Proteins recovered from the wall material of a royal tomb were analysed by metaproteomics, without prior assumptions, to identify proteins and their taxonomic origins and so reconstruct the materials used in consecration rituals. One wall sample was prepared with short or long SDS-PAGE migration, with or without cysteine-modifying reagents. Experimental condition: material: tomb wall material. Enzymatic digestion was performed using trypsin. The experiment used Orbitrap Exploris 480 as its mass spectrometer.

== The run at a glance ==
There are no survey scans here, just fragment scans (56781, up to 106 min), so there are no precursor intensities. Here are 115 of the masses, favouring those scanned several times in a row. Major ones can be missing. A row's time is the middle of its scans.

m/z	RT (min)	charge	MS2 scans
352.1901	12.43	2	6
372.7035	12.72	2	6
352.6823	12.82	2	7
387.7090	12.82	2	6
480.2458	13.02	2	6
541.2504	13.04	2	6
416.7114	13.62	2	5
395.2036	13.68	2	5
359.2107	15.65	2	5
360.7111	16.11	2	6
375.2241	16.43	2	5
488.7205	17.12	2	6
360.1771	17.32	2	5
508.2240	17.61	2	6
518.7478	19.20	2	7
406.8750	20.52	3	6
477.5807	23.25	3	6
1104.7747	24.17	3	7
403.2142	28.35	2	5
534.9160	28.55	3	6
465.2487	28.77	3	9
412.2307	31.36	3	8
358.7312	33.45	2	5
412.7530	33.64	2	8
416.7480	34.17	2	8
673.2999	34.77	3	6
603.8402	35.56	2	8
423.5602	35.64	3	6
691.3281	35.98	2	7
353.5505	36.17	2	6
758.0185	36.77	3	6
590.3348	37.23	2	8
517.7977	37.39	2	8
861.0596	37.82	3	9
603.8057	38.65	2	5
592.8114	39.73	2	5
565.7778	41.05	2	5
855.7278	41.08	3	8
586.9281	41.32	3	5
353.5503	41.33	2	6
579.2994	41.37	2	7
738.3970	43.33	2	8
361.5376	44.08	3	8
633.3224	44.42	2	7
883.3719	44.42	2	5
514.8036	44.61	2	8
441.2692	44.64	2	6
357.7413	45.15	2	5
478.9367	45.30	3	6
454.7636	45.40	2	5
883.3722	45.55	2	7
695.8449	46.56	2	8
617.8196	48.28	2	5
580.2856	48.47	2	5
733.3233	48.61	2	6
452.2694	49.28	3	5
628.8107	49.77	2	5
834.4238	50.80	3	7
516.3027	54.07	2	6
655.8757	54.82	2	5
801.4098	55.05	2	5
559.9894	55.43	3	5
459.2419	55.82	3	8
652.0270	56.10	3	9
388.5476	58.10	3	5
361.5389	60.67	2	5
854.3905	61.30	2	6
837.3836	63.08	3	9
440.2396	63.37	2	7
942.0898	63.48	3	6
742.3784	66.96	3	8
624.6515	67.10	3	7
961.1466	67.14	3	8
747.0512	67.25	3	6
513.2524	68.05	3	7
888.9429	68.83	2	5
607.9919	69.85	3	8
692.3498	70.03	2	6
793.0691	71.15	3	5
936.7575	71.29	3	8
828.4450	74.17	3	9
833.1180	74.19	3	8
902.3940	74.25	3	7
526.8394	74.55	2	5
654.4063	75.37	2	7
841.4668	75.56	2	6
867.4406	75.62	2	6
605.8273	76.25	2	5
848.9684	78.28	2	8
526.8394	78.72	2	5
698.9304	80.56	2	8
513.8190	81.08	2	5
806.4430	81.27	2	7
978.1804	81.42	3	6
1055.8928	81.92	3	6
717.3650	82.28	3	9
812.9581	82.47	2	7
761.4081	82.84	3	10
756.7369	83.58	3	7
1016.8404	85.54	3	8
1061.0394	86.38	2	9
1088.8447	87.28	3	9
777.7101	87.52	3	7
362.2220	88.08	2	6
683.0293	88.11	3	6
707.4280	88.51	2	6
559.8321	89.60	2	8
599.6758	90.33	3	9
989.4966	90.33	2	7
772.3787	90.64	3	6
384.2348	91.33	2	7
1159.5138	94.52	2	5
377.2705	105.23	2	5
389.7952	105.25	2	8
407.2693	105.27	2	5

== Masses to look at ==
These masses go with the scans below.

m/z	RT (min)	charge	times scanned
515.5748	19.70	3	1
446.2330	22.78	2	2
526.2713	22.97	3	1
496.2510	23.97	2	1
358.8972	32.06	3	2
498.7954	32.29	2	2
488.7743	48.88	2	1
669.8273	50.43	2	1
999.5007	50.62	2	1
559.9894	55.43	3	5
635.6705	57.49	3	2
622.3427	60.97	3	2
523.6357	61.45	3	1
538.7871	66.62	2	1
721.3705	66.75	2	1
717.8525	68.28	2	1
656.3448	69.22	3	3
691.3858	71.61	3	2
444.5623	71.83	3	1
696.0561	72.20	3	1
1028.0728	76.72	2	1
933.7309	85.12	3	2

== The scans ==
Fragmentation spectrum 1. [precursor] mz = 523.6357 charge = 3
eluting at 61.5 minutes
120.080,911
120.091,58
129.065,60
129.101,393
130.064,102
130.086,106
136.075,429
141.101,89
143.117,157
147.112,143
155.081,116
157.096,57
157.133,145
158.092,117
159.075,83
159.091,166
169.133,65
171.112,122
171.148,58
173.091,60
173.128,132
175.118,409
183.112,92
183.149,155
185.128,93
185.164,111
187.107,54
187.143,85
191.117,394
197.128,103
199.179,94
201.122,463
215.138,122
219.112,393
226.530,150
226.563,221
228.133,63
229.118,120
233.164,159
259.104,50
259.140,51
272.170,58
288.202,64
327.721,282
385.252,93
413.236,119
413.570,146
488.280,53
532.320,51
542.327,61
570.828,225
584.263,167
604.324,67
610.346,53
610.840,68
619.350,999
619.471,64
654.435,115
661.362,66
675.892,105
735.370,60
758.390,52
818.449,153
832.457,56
Putative IDs:
- AFLPGSQVDLRPIR, 0.99
Peak assignments: {"619.35": "y(11)++", "120.08": "immonium F", "201.12": "int DL-CO", "175.12": "y(1)", "191.12": "a(2)", "219.11": "b(2)", "327.72": "y(5)++", "570.83": "y(10)++", "584.26": "int PGSQVD", "413.57": "y(11)+++ M+1", "229.12": "int DL", "413.24": "y(11)+++", "158.09": "y(1)-NH3", "155.08": "int PG", "654.44": "y(5)", "675.89": "y(12)++", "385.25": "y(3)", "610.84": "y(11)-NH3++", "288.20": "y(2)", "228.13": "int QV", "610.35": "y(11)-H2O++"}

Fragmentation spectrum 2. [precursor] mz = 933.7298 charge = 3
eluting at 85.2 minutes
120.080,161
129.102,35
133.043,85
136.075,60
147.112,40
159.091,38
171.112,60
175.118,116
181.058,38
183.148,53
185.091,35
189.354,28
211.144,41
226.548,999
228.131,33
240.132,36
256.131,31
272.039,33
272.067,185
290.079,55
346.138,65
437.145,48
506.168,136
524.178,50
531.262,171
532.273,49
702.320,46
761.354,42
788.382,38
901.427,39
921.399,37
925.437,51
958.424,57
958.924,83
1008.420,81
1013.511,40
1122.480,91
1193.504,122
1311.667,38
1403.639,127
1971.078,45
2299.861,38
Putative IDs:
- (+42.01)-SC(+57.02)FSLC(+57.02)SPC(+57.02)GPTPLANSC(+57.02)TEPC(+57.02)VR, 0.99
Peak assignments: {"272.07": "b(2)-H2O", "531.26": "y(4)", "120.08": "immonium F", "506.17": "b(4)-H2O", "1403.64": "y(12)", "1193.50": "y(10)", "175.12": "y(1)", "1122.48": "y(9)", "133.04": "immonium C(cam)", "958.92": "y(17)++ M+1", "1008.42": "y(8)", "958.42": "y(17)++", "290.08": "b(2)", "183.15": "int PL-CO", "524.18": "b(4)", "437.15": "b(3)", "702.32": "y(12)++", "761.35": "y(6)", "211.14": "int PL", "921.40": "y(7)", "185.09": "int SP"}

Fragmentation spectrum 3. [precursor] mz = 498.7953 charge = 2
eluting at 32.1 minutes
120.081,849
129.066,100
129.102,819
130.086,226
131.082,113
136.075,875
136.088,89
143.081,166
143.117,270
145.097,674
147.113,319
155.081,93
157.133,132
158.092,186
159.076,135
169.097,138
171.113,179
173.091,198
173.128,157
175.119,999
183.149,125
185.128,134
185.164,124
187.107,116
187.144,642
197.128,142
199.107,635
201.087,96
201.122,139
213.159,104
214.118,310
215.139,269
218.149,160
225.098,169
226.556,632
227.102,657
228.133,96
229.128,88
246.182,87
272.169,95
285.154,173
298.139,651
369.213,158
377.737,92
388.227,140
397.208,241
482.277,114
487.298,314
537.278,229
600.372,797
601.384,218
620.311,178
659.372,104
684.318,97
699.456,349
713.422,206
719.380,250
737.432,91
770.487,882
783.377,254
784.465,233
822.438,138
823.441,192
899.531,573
Putative IDs:
- PEAVIVAAAR, 0.99
Peak assignments: {"175.12": "y(1)", "770.49": "y(8)", "227.10": "b(2)", "298.14": "b(3)", "199.11": "a(2)", "899.53": "y(9)", "699.46": "y(7)", "487.30": "y(5)", "214.12": "int AAA", "397.21": "b(4)", "158.09": "y(1)-NH3", "369.21": "a(4)", "388.23": "y(4)", "229.13": "y(2)-NH3"}

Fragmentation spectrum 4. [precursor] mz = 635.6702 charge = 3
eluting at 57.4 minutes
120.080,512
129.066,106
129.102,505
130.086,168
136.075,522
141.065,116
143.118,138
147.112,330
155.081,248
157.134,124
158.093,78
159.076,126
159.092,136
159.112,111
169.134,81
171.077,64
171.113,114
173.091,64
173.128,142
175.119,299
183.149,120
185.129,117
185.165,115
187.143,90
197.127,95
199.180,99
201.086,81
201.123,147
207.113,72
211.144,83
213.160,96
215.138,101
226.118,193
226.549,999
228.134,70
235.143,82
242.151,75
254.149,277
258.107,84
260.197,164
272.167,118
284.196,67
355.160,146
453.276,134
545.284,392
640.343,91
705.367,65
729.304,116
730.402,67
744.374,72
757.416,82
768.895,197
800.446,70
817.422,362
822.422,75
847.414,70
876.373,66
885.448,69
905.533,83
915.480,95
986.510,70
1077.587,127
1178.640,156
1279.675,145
Putative IDs:
- GTLPGAETTGDFKEQLLK, 0.99
Peak assignments: {"120.08": "immonium F", "129.10": "y(1)-H2O", "545.28": "y(15)+++", "817.42": "y(15)++", "147.11": "y(1)", "254.15": "b(3)-H2O", "768.90": "y(14)++", "226.12": "int PGA", "130.09": "y(1)-NH3", "260.20": "y(2)", "1178.64": "y(10)", "355.16": "int PGAE", "1279.68": "y(11)", "453.28": "y(7)++", "1077.59": "y(9)", "159.08": "b(2)", "141.07": "b(2)-H2O", "915.48": "y(17)-H2O++", "640.34": "y(11)++", "187.14": "y(3)++", "258.11": "int GAE", "905.53": "y(7)"}

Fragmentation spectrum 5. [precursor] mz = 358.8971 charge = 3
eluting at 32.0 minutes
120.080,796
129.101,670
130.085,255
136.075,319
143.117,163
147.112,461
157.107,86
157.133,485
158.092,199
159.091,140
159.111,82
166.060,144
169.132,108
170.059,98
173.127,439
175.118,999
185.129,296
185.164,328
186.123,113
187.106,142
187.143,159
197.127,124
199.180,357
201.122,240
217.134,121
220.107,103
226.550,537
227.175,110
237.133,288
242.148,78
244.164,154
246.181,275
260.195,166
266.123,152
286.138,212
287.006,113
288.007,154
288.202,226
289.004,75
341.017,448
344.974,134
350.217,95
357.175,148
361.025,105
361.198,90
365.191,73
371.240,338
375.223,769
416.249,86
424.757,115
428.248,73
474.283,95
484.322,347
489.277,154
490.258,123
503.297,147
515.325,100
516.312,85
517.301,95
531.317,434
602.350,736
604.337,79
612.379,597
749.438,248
Putative IDs:
- ILVHQLPVR, 0.99
Peak assignments: {"175.12": "y(1)", "375.22": "y(6)++", "612.38": "y(5)", "199.18": "a(2)", "484.32": "y(4)", "371.24": "y(3)", "749.44": "y(6)", "158.09": "y(1)-NH3", "424.76": "y(7)++", "186.12": "y(3)++", "227.18": "b(2)", "350.22": "int LVH", "157.11": "y(1)-H2O", "365.19": "int VHQ"}

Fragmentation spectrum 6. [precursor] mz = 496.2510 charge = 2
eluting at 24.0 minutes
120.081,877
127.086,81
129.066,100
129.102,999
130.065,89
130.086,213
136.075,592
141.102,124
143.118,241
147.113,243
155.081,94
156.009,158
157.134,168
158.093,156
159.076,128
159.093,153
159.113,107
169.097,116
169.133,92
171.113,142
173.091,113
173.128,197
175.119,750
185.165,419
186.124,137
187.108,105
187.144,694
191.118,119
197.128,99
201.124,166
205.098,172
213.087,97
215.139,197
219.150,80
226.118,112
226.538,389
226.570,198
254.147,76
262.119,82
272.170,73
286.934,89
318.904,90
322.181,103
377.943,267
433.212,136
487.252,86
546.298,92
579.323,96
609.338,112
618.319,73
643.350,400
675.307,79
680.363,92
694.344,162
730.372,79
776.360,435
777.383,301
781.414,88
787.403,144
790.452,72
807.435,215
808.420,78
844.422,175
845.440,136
Putative IDs:
- FGGSPIGNSR, 0.50
- FGGSPLGNSR, 0.50
These differ only by I and L, which have the same mass.
Peak assignments (first sequence): {"120.08": "immonium F", "175.12": "y(1)", "643.35": "y(6)", "844.42": "y(9)", "205.10": "b(2)", "158.09": "y(1)-NH3", "787.40": "y(8)", "433.21": "y(4)", "322.18": "y(6)++", "546.30": "y(5)", "487.25": "precursor-H2O++", "262.12": "b(3)", "730.37": "y(7)"}

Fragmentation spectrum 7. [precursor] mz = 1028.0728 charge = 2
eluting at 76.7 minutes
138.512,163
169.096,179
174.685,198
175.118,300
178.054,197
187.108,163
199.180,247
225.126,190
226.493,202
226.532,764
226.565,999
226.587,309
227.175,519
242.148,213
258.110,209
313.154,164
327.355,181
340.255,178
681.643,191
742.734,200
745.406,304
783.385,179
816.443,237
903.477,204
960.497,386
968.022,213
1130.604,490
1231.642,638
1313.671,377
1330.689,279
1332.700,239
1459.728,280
Putative IDs:
- IILQQEVTGLGSAGDVVEVK, 0.90
Peak assignments: {"1231.64": "y(13)", "227.18": "b(2)", "1130.60": "y(12)", "960.50": "y(10)", "745.41": "y(7)", "199.18": "a(2)", "816.44": "y(8)", "903.48": "y(9)", "340.26": "b(3)"}

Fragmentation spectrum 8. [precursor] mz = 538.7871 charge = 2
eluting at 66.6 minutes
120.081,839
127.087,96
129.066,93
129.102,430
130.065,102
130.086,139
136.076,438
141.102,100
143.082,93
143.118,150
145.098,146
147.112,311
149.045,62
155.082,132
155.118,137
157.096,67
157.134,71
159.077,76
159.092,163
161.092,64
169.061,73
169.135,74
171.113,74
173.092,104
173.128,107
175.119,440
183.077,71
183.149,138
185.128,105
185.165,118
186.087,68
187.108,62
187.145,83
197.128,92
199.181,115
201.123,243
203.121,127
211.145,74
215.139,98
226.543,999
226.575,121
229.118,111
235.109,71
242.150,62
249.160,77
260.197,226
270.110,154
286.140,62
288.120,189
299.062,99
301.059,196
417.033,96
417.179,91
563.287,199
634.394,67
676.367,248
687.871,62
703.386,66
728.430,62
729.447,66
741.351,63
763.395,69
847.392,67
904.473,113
Putative IDs:
- ATDILGMDIK, 0.99
Peak assignments: {"129.10": "y(1)-H2O", "147.11": "y(1)", "676.37": "y(6)", "260.20": "y(2)", "563.29": "y(5)", "288.12": "b(3)", "270.11": "b(3)-H2O", "145.10": "a(2)", "130.09": "y(1)-NH3", "155.08": "b(2)-H2O", "904.47": "y(8)", "173.09": "b(2)", "417.18": "int LGMD"}

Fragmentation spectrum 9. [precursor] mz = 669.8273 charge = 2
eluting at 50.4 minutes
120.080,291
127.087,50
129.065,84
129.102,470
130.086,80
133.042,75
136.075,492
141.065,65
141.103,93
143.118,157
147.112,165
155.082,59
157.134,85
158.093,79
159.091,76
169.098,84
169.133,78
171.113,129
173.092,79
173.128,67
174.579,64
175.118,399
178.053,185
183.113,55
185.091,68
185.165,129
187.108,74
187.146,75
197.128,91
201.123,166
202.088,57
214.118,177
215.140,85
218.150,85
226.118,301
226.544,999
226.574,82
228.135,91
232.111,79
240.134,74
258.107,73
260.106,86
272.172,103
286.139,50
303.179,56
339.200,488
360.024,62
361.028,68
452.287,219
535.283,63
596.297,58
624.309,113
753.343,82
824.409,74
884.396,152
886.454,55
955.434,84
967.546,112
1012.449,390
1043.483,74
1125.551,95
Putative IDs:
- GGVLGAMETGYQR, 0.99
Peak assignments: {"136.08": "immonium Y", "175.12": "y(1)", "1012.45": "y(9)", "214.12": "b(3)", "884.40": "y(7)", "624.31": "y(5)", "1125.55": "y(10)", "260.11": "int GAM", "955.43": "y(8)", "753.34": "y(6)", "158.09": "y(1)-NH3", "303.18": "y(2)"}

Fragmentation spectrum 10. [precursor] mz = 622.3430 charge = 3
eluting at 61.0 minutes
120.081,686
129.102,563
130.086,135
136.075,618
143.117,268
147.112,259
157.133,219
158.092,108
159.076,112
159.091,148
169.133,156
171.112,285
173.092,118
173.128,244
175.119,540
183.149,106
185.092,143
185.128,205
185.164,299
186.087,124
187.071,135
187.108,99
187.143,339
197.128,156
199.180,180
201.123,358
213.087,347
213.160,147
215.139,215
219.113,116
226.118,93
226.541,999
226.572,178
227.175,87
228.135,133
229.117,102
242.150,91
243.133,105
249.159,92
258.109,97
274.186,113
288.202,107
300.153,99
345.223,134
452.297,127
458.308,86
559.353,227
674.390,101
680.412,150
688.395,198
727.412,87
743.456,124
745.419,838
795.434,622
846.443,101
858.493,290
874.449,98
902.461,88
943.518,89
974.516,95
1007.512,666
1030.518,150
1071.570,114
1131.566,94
Putative IDs:
- RPVVIDDPDLGETIAVR, 0.99
Peak assignments: {"745.42": "y(7)", "1007.51": "b(9)", "795.43": "b(7)", "175.12": "y(1)", "858.49": "y(8)", "559.35": "y(5)", "688.40": "y(6)", "680.41": "b(6)", "345.22": "y(3)", "452.30": "b(4)", "274.19": "y(2)", "158.09": "y(1)-NH3", "846.44": "y(16)-NH3++", "300.15": "int LGE", "727.41": "y(7)-H2O", "458.31": "y(4)"}

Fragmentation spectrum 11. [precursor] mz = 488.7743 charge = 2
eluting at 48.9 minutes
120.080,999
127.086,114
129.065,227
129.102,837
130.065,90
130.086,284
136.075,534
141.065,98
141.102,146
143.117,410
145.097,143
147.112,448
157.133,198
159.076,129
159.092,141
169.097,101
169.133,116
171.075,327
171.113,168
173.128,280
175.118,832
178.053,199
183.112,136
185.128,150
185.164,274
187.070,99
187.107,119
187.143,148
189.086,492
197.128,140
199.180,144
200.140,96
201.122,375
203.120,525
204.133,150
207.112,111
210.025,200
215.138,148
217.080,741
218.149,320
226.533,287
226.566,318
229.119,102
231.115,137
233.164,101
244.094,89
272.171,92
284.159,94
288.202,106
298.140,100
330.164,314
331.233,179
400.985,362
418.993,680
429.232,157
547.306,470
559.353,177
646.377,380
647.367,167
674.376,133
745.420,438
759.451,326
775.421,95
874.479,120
Putative IDs:
- TDLVSEIAK picked at isotope +1, 0.99
Peak assignments: {"129.10": "y(1)-H2O", "217.08": "b(2)", "189.09": "a(2)", "547.31": "y(5)", "147.11": "y(1)", "646.38": "y(6)", "201.12": "y(2)-NH3", "759.45": "y(7)", "218.15": "y(2)", "330.16": "b(3)", "130.09": "y(1)-NH3", "331.23": "y(3)", "429.23": "b(4)", "874.48": "y(8)", "200.14": "y(2)-H2O"}

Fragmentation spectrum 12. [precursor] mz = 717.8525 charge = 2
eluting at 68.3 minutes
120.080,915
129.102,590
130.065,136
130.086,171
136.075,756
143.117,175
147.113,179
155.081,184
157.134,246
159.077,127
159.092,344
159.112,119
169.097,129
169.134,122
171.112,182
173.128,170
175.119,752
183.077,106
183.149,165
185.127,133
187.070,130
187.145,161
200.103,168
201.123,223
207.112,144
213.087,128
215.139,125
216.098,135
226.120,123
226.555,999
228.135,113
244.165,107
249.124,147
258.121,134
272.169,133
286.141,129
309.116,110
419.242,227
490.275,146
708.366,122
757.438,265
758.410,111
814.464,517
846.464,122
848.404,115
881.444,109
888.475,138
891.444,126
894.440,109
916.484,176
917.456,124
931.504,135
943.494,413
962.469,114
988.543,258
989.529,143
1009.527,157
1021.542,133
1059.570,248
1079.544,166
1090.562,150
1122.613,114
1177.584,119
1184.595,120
Putative IDs:
- EGASFEGPGLAPFR, 0.99
Peak assignments: {"120.08": "immonium F", "175.12": "y(1)", "814.46": "y(8)", "943.49": "y(9)", "757.44": "y(7)", "419.24": "y(3)", "1090.56": "y(10)", "490.28": "y(4)", "216.10": "int GAS", "187.07": "b(2)", "159.08": "a(2)", "1177.58": "y(11)"}

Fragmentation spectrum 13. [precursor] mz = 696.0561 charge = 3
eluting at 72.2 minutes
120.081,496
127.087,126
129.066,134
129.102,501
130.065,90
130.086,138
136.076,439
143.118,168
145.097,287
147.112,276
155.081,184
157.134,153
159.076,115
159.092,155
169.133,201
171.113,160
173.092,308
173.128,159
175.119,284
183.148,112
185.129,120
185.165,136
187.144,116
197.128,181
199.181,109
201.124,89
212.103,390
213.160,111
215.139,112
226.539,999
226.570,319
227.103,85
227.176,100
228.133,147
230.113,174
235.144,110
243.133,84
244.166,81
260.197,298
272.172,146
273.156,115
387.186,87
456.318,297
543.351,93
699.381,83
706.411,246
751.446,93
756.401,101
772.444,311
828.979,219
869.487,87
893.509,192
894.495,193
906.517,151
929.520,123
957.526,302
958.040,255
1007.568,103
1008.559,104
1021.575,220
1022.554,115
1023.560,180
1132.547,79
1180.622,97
Putative IDs: no peptide assigned

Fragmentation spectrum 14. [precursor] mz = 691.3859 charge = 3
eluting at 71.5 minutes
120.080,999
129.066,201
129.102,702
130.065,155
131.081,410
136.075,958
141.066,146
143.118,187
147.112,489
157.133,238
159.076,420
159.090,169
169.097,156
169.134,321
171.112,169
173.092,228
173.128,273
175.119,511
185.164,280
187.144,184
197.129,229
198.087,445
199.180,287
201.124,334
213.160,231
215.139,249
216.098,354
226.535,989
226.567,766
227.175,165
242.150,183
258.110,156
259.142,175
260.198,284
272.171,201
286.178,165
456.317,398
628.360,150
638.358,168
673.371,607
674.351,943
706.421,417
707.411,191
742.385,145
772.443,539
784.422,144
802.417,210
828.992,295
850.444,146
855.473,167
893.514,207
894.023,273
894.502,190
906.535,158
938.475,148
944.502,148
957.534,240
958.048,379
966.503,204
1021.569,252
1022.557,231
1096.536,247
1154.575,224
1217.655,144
Putative IDs:
- ASGAEIGRIPVDSIYSPVLK, 0.99
Peak assignments: {"136.08": "immonium Y", "129.10": "y(1)-H2O", "772.44": "y(14)++", "147.11": "y(1)", "198.09": "b(3)-H2O", "159.08": "b(2)", "706.42": "y(6)", "131.08": "a(2)", "456.32": "y(4)", "216.10": "b(3)", "828.99": "y(15)++", "260.20": "y(2)", "894.02": "y(16)++ M+1", "1021.57": "y(9)", "957.53": "y(18)++", "893.51": "y(16)++", "855.47": "b(9)", "906.54": "y(8)", "258.11": "int GAE", "141.07": "b(2)-H2O", "742.39": "b(8)", "1217.66": "y(11)"}

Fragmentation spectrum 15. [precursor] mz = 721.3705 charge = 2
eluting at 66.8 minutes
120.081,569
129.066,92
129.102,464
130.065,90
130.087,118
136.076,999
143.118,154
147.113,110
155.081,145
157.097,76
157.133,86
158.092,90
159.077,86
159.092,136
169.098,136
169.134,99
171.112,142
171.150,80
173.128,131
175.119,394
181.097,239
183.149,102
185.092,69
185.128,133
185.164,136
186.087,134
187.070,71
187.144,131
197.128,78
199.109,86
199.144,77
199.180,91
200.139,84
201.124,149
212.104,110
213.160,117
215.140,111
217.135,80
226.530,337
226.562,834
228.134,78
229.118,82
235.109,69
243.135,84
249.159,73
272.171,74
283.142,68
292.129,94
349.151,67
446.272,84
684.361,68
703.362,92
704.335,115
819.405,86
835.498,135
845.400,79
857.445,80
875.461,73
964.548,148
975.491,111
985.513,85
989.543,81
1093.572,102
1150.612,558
Putative IDs:
- YQGEEYLILSAR, 0.99
Peak assignments: {"136.08": "immonium Y", "1150.61": "y(10)", "175.12": "y(1)", "964.55": "y(8)", "835.50": "y(7)", "292.13": "b(2)", "158.09": "y(1)-NH3", "446.27": "y(4)", "349.15": "b(3)"}

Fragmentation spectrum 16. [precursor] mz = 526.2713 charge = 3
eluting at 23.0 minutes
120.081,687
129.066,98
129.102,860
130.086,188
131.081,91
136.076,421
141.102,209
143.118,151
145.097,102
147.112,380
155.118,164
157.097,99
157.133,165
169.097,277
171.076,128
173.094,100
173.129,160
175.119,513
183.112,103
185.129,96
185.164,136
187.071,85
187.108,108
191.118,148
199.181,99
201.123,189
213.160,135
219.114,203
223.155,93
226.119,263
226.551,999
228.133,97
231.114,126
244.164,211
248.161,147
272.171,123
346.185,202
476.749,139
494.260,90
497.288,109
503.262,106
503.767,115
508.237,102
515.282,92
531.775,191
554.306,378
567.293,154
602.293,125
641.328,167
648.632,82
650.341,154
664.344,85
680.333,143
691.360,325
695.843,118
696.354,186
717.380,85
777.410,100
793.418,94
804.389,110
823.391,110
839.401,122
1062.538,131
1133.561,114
Putative IDs:
- APQFAGGGTVHGPQPR, 0.99
Peak assignments: {"120.08": "immonium F", "175.12": "y(1)", "554.31": "y(5)", "691.36": "y(6)", "169.10": "b(2)", "141.10": "a(2)", "346.19": "y(6)++", "531.78": "y(11)++", "696.35": "y(14)-NH3++", "567.29": "y(12)++", "1062.54": "y(11)", "272.17": "y(2)", "695.84": "y(14)-H2O++", "503.77": "y(10)++ M+1", "1133.56": "y(12)", "497.29": "y(4)", "503.26": "y(10)++", "494.26": "y(10)-H2O++"}

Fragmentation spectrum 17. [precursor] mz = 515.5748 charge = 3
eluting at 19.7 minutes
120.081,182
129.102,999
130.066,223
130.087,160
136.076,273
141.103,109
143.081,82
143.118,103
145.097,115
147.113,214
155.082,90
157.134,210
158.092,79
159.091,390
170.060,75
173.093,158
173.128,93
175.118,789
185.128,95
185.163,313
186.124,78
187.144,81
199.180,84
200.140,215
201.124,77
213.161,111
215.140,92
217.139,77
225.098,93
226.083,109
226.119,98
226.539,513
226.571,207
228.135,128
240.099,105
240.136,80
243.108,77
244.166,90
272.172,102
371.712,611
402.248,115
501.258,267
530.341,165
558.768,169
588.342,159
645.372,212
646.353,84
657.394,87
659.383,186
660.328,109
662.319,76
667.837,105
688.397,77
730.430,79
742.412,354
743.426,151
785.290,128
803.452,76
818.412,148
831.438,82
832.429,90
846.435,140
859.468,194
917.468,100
Putative IDs:
- QNWDSGDPDKQVR, 0.99
Peak assignments: {"175.12": "y(1)", "371.71": "y(6)++", "159.09": "immonium W", "742.41": "y(6)", "501.26": "y(9)++", "645.37": "y(5)", "558.77": "y(10)++", "530.34": "y(4)", "785.29": "b(7)-H2O", "402.25": "y(3)", "226.08": "b(2)-NH3", "225.10": "b(2)-H2O", "158.09": "y(1)-NH3", "243.11": "b(2)"}

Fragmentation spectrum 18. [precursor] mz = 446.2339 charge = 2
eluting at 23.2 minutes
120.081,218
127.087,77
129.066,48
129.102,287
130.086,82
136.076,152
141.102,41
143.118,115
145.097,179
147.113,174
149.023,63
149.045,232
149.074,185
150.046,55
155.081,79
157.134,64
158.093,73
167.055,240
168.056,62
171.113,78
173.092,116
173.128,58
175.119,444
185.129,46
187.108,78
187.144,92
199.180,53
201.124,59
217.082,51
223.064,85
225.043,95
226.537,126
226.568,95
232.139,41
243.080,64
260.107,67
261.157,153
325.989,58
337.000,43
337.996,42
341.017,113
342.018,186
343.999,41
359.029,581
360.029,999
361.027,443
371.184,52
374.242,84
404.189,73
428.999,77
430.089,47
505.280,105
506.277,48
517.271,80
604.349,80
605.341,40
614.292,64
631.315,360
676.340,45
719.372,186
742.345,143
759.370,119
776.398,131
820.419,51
Putative IDs:
- ATDVMIGGK, 0.99
Peak assignments: {"631.32": "b(6)", "129.10": "y(1)-H2O", "719.37": "y(7)", "145.10": "a(2)", "147.11": "y(1)", "261.16": "y(3)", "173.09": "b(2)", "505.28": "y(5)", "374.24": "y(4)", "130.09": "y(1)-NH3", "604.35": "y(6)", "155.08": "b(2)-H2O", "187.11": "y(2)-NH3", "820.42": "y(8)"}

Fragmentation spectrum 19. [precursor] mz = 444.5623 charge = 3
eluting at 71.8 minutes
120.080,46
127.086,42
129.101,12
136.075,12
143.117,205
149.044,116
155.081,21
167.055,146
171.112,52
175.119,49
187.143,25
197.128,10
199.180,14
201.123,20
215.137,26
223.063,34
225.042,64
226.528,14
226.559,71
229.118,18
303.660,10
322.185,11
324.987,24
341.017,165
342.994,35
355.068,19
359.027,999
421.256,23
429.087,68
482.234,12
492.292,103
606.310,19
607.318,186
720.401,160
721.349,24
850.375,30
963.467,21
Putative IDs:
- GPTLLEDFHFR, 0.90
Peak assignments: {"175.12": "y(1)", "120.08": "immonium F", "127.09": "a(2)", "850.38": "y(6)", "721.35": "y(5)", "963.47": "y(7)", "155.08": "b(2)", "606.31": "y(4)", "482.23": "y(7)++", "322.19": "y(2)", "303.66": "y(4)++"}

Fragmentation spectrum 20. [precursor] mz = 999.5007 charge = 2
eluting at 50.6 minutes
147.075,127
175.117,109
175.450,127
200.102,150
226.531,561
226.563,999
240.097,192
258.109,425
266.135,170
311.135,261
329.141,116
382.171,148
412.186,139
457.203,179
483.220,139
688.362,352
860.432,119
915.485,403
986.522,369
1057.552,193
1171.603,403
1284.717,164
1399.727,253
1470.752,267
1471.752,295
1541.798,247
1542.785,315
Putative IDs:
- GAEQAAADINAAGGINGEQIK, 0.90
Peak assignments: {"258.11": "b(3)", "915.49": "y(9)", "1171.60": "y(12)", "986.52": "y(10)", "688.36": "y(6)", "1471.75": "y(15) M+1", "1470.75": "y(15)", "1399.73": "y(14)", "1541.80": "y(16)", "1057.55": "y(11)", "240.10": "b(3)-H2O", "457.20": "b(5)", "200.10": "int QA"}

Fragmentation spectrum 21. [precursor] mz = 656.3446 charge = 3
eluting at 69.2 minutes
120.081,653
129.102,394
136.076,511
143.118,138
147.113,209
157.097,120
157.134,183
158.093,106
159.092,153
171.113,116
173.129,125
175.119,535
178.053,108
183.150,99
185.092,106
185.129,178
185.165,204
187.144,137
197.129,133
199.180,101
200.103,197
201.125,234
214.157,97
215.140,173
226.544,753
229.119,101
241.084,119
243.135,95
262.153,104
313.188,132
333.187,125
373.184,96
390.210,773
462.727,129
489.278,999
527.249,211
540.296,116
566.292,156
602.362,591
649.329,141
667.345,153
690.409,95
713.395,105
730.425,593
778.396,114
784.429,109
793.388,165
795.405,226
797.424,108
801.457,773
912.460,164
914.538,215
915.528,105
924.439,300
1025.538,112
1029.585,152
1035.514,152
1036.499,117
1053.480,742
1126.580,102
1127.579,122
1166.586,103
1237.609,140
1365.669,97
Putative IDs:
- VTHDLTQEEIAQLVGASR, 0.99
Peak assignments: {"489.28": "y(5)", "390.21": "y(4)", "801.46": "y(8)", "1053.48": "b(9)", "730.43": "y(7)", "602.36": "y(6)", "175.12": "y(1)", "129.10": "int VG-CO", "924.44": "b(8)", "201.13": "b(2)", "795.41": "b(7)", "914.54": "y(9)", "527.25": "b(9)++", "200.10": "int AQ", "157.13": "int IA-CO", "185.13": "int IA", "215.14": "int LT", "566.29": "b(5)", "667.35": "b(6)", "649.33": "b(6)-H2O", "1237.61": "b(11)", "187.14": "int LT-CO", "197.13": "int LT-H2O", "313.19": "int IAQ", "462.73": "b(8)++", "173.13": "a(2)", "333.19": "y(3)", "157.10": "int VG", "784.43": "y(8)-NH3", "158.09": "y(1)-NH3", "713.40": "y(7)-NH3", "262.15": "y(2)", "1166.59": "b(10)", "229.12": "int DL", "1365.67": "b(12)", "373.18": "y(4)-NH3", "243.14": "int EI"}

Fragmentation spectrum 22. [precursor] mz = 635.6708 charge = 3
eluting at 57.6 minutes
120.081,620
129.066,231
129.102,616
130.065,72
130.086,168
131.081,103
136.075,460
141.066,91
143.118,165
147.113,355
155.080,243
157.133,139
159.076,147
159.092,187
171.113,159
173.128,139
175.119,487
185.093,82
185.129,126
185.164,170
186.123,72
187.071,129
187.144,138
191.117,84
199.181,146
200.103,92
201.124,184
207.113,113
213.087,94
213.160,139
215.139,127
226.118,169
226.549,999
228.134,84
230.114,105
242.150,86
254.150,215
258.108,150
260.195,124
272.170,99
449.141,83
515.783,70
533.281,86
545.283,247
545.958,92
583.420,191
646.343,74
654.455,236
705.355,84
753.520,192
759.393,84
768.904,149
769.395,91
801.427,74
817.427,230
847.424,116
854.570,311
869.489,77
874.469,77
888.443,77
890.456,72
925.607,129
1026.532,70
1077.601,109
Same precursor as scan 4 and at about the same time. The peaks in common include scan 4's b(2), y(1), y(2), y(3)++, y(9), y(14)++, y(15)++ and y(15)+++.
Putative IDs:
- GTLPGAETTGDFKEQLLK, 0.90
Peak assignments: {"120.08": "immonium F", "129.10": "y(1)-H2O", "147.11": "y(1)", "545.28": "y(15)+++", "817.43": "y(15)++", "254.15": "b(3)-H2O", "226.12": "int PGA", "130.09": "y(1)-NH3", "258.11": "int GAE", "768.90": "y(14)++", "159.08": "b(2)", "187.14": "y(3)++", "260.20": "y(2)", "1077.60": "y(9)", "131.08": "a(2)", "141.07": "b(2)-H2O"}

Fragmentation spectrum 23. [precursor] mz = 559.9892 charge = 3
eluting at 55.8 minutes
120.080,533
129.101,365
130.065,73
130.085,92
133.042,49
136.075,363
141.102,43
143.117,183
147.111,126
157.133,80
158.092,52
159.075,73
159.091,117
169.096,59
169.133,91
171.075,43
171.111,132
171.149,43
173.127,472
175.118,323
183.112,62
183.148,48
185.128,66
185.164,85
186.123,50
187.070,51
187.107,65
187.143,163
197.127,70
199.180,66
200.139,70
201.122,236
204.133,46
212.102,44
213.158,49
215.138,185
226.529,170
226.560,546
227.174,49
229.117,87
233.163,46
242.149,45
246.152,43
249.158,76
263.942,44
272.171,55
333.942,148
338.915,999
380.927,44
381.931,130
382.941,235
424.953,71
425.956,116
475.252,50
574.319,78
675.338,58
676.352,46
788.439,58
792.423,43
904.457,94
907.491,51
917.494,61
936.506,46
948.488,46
Putative IDs: unassigned

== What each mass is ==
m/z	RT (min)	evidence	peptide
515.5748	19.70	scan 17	QNWDSGDPDKQVR
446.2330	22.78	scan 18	ATDVMIGGK
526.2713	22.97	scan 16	APQFAGGGTVHGPQPR
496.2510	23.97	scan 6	FGGSPIGNSR (I or L uncertain)
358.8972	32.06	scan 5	ILVHQLPVR
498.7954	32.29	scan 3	PEAVIVAAAR
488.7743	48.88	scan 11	TDLVSEIAK picked at isotope +1
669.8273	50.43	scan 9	GGVLGAMETGYQR
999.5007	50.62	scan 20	GAEQAAADINAAGGINGEQIK
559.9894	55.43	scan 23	unassigned
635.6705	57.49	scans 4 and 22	GTLPGAETTGDFKEQLLK
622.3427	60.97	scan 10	RPVVIDDPDLGETIAVR
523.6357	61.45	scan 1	AFLPGSQVDLRPIR
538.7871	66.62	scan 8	ATDILGMDIK
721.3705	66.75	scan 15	YQGEEYLILSAR
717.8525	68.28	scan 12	EGASFEGPGLAPFR
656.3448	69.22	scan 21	VTHDLTQEEIAQLVGASR
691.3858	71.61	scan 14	ASGAEIGRIPVDSIYSPVLK
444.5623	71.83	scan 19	GPTLLEDFHFR
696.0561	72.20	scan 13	unassigned
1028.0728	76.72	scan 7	IILQQEVTGLGSAGDVVEVK
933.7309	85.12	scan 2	(+42.01)-SC(+57.02)FSLC(+57.02)SPC(+57.02)GPTPLANSC(+57.02)TEPC(+57.02)VR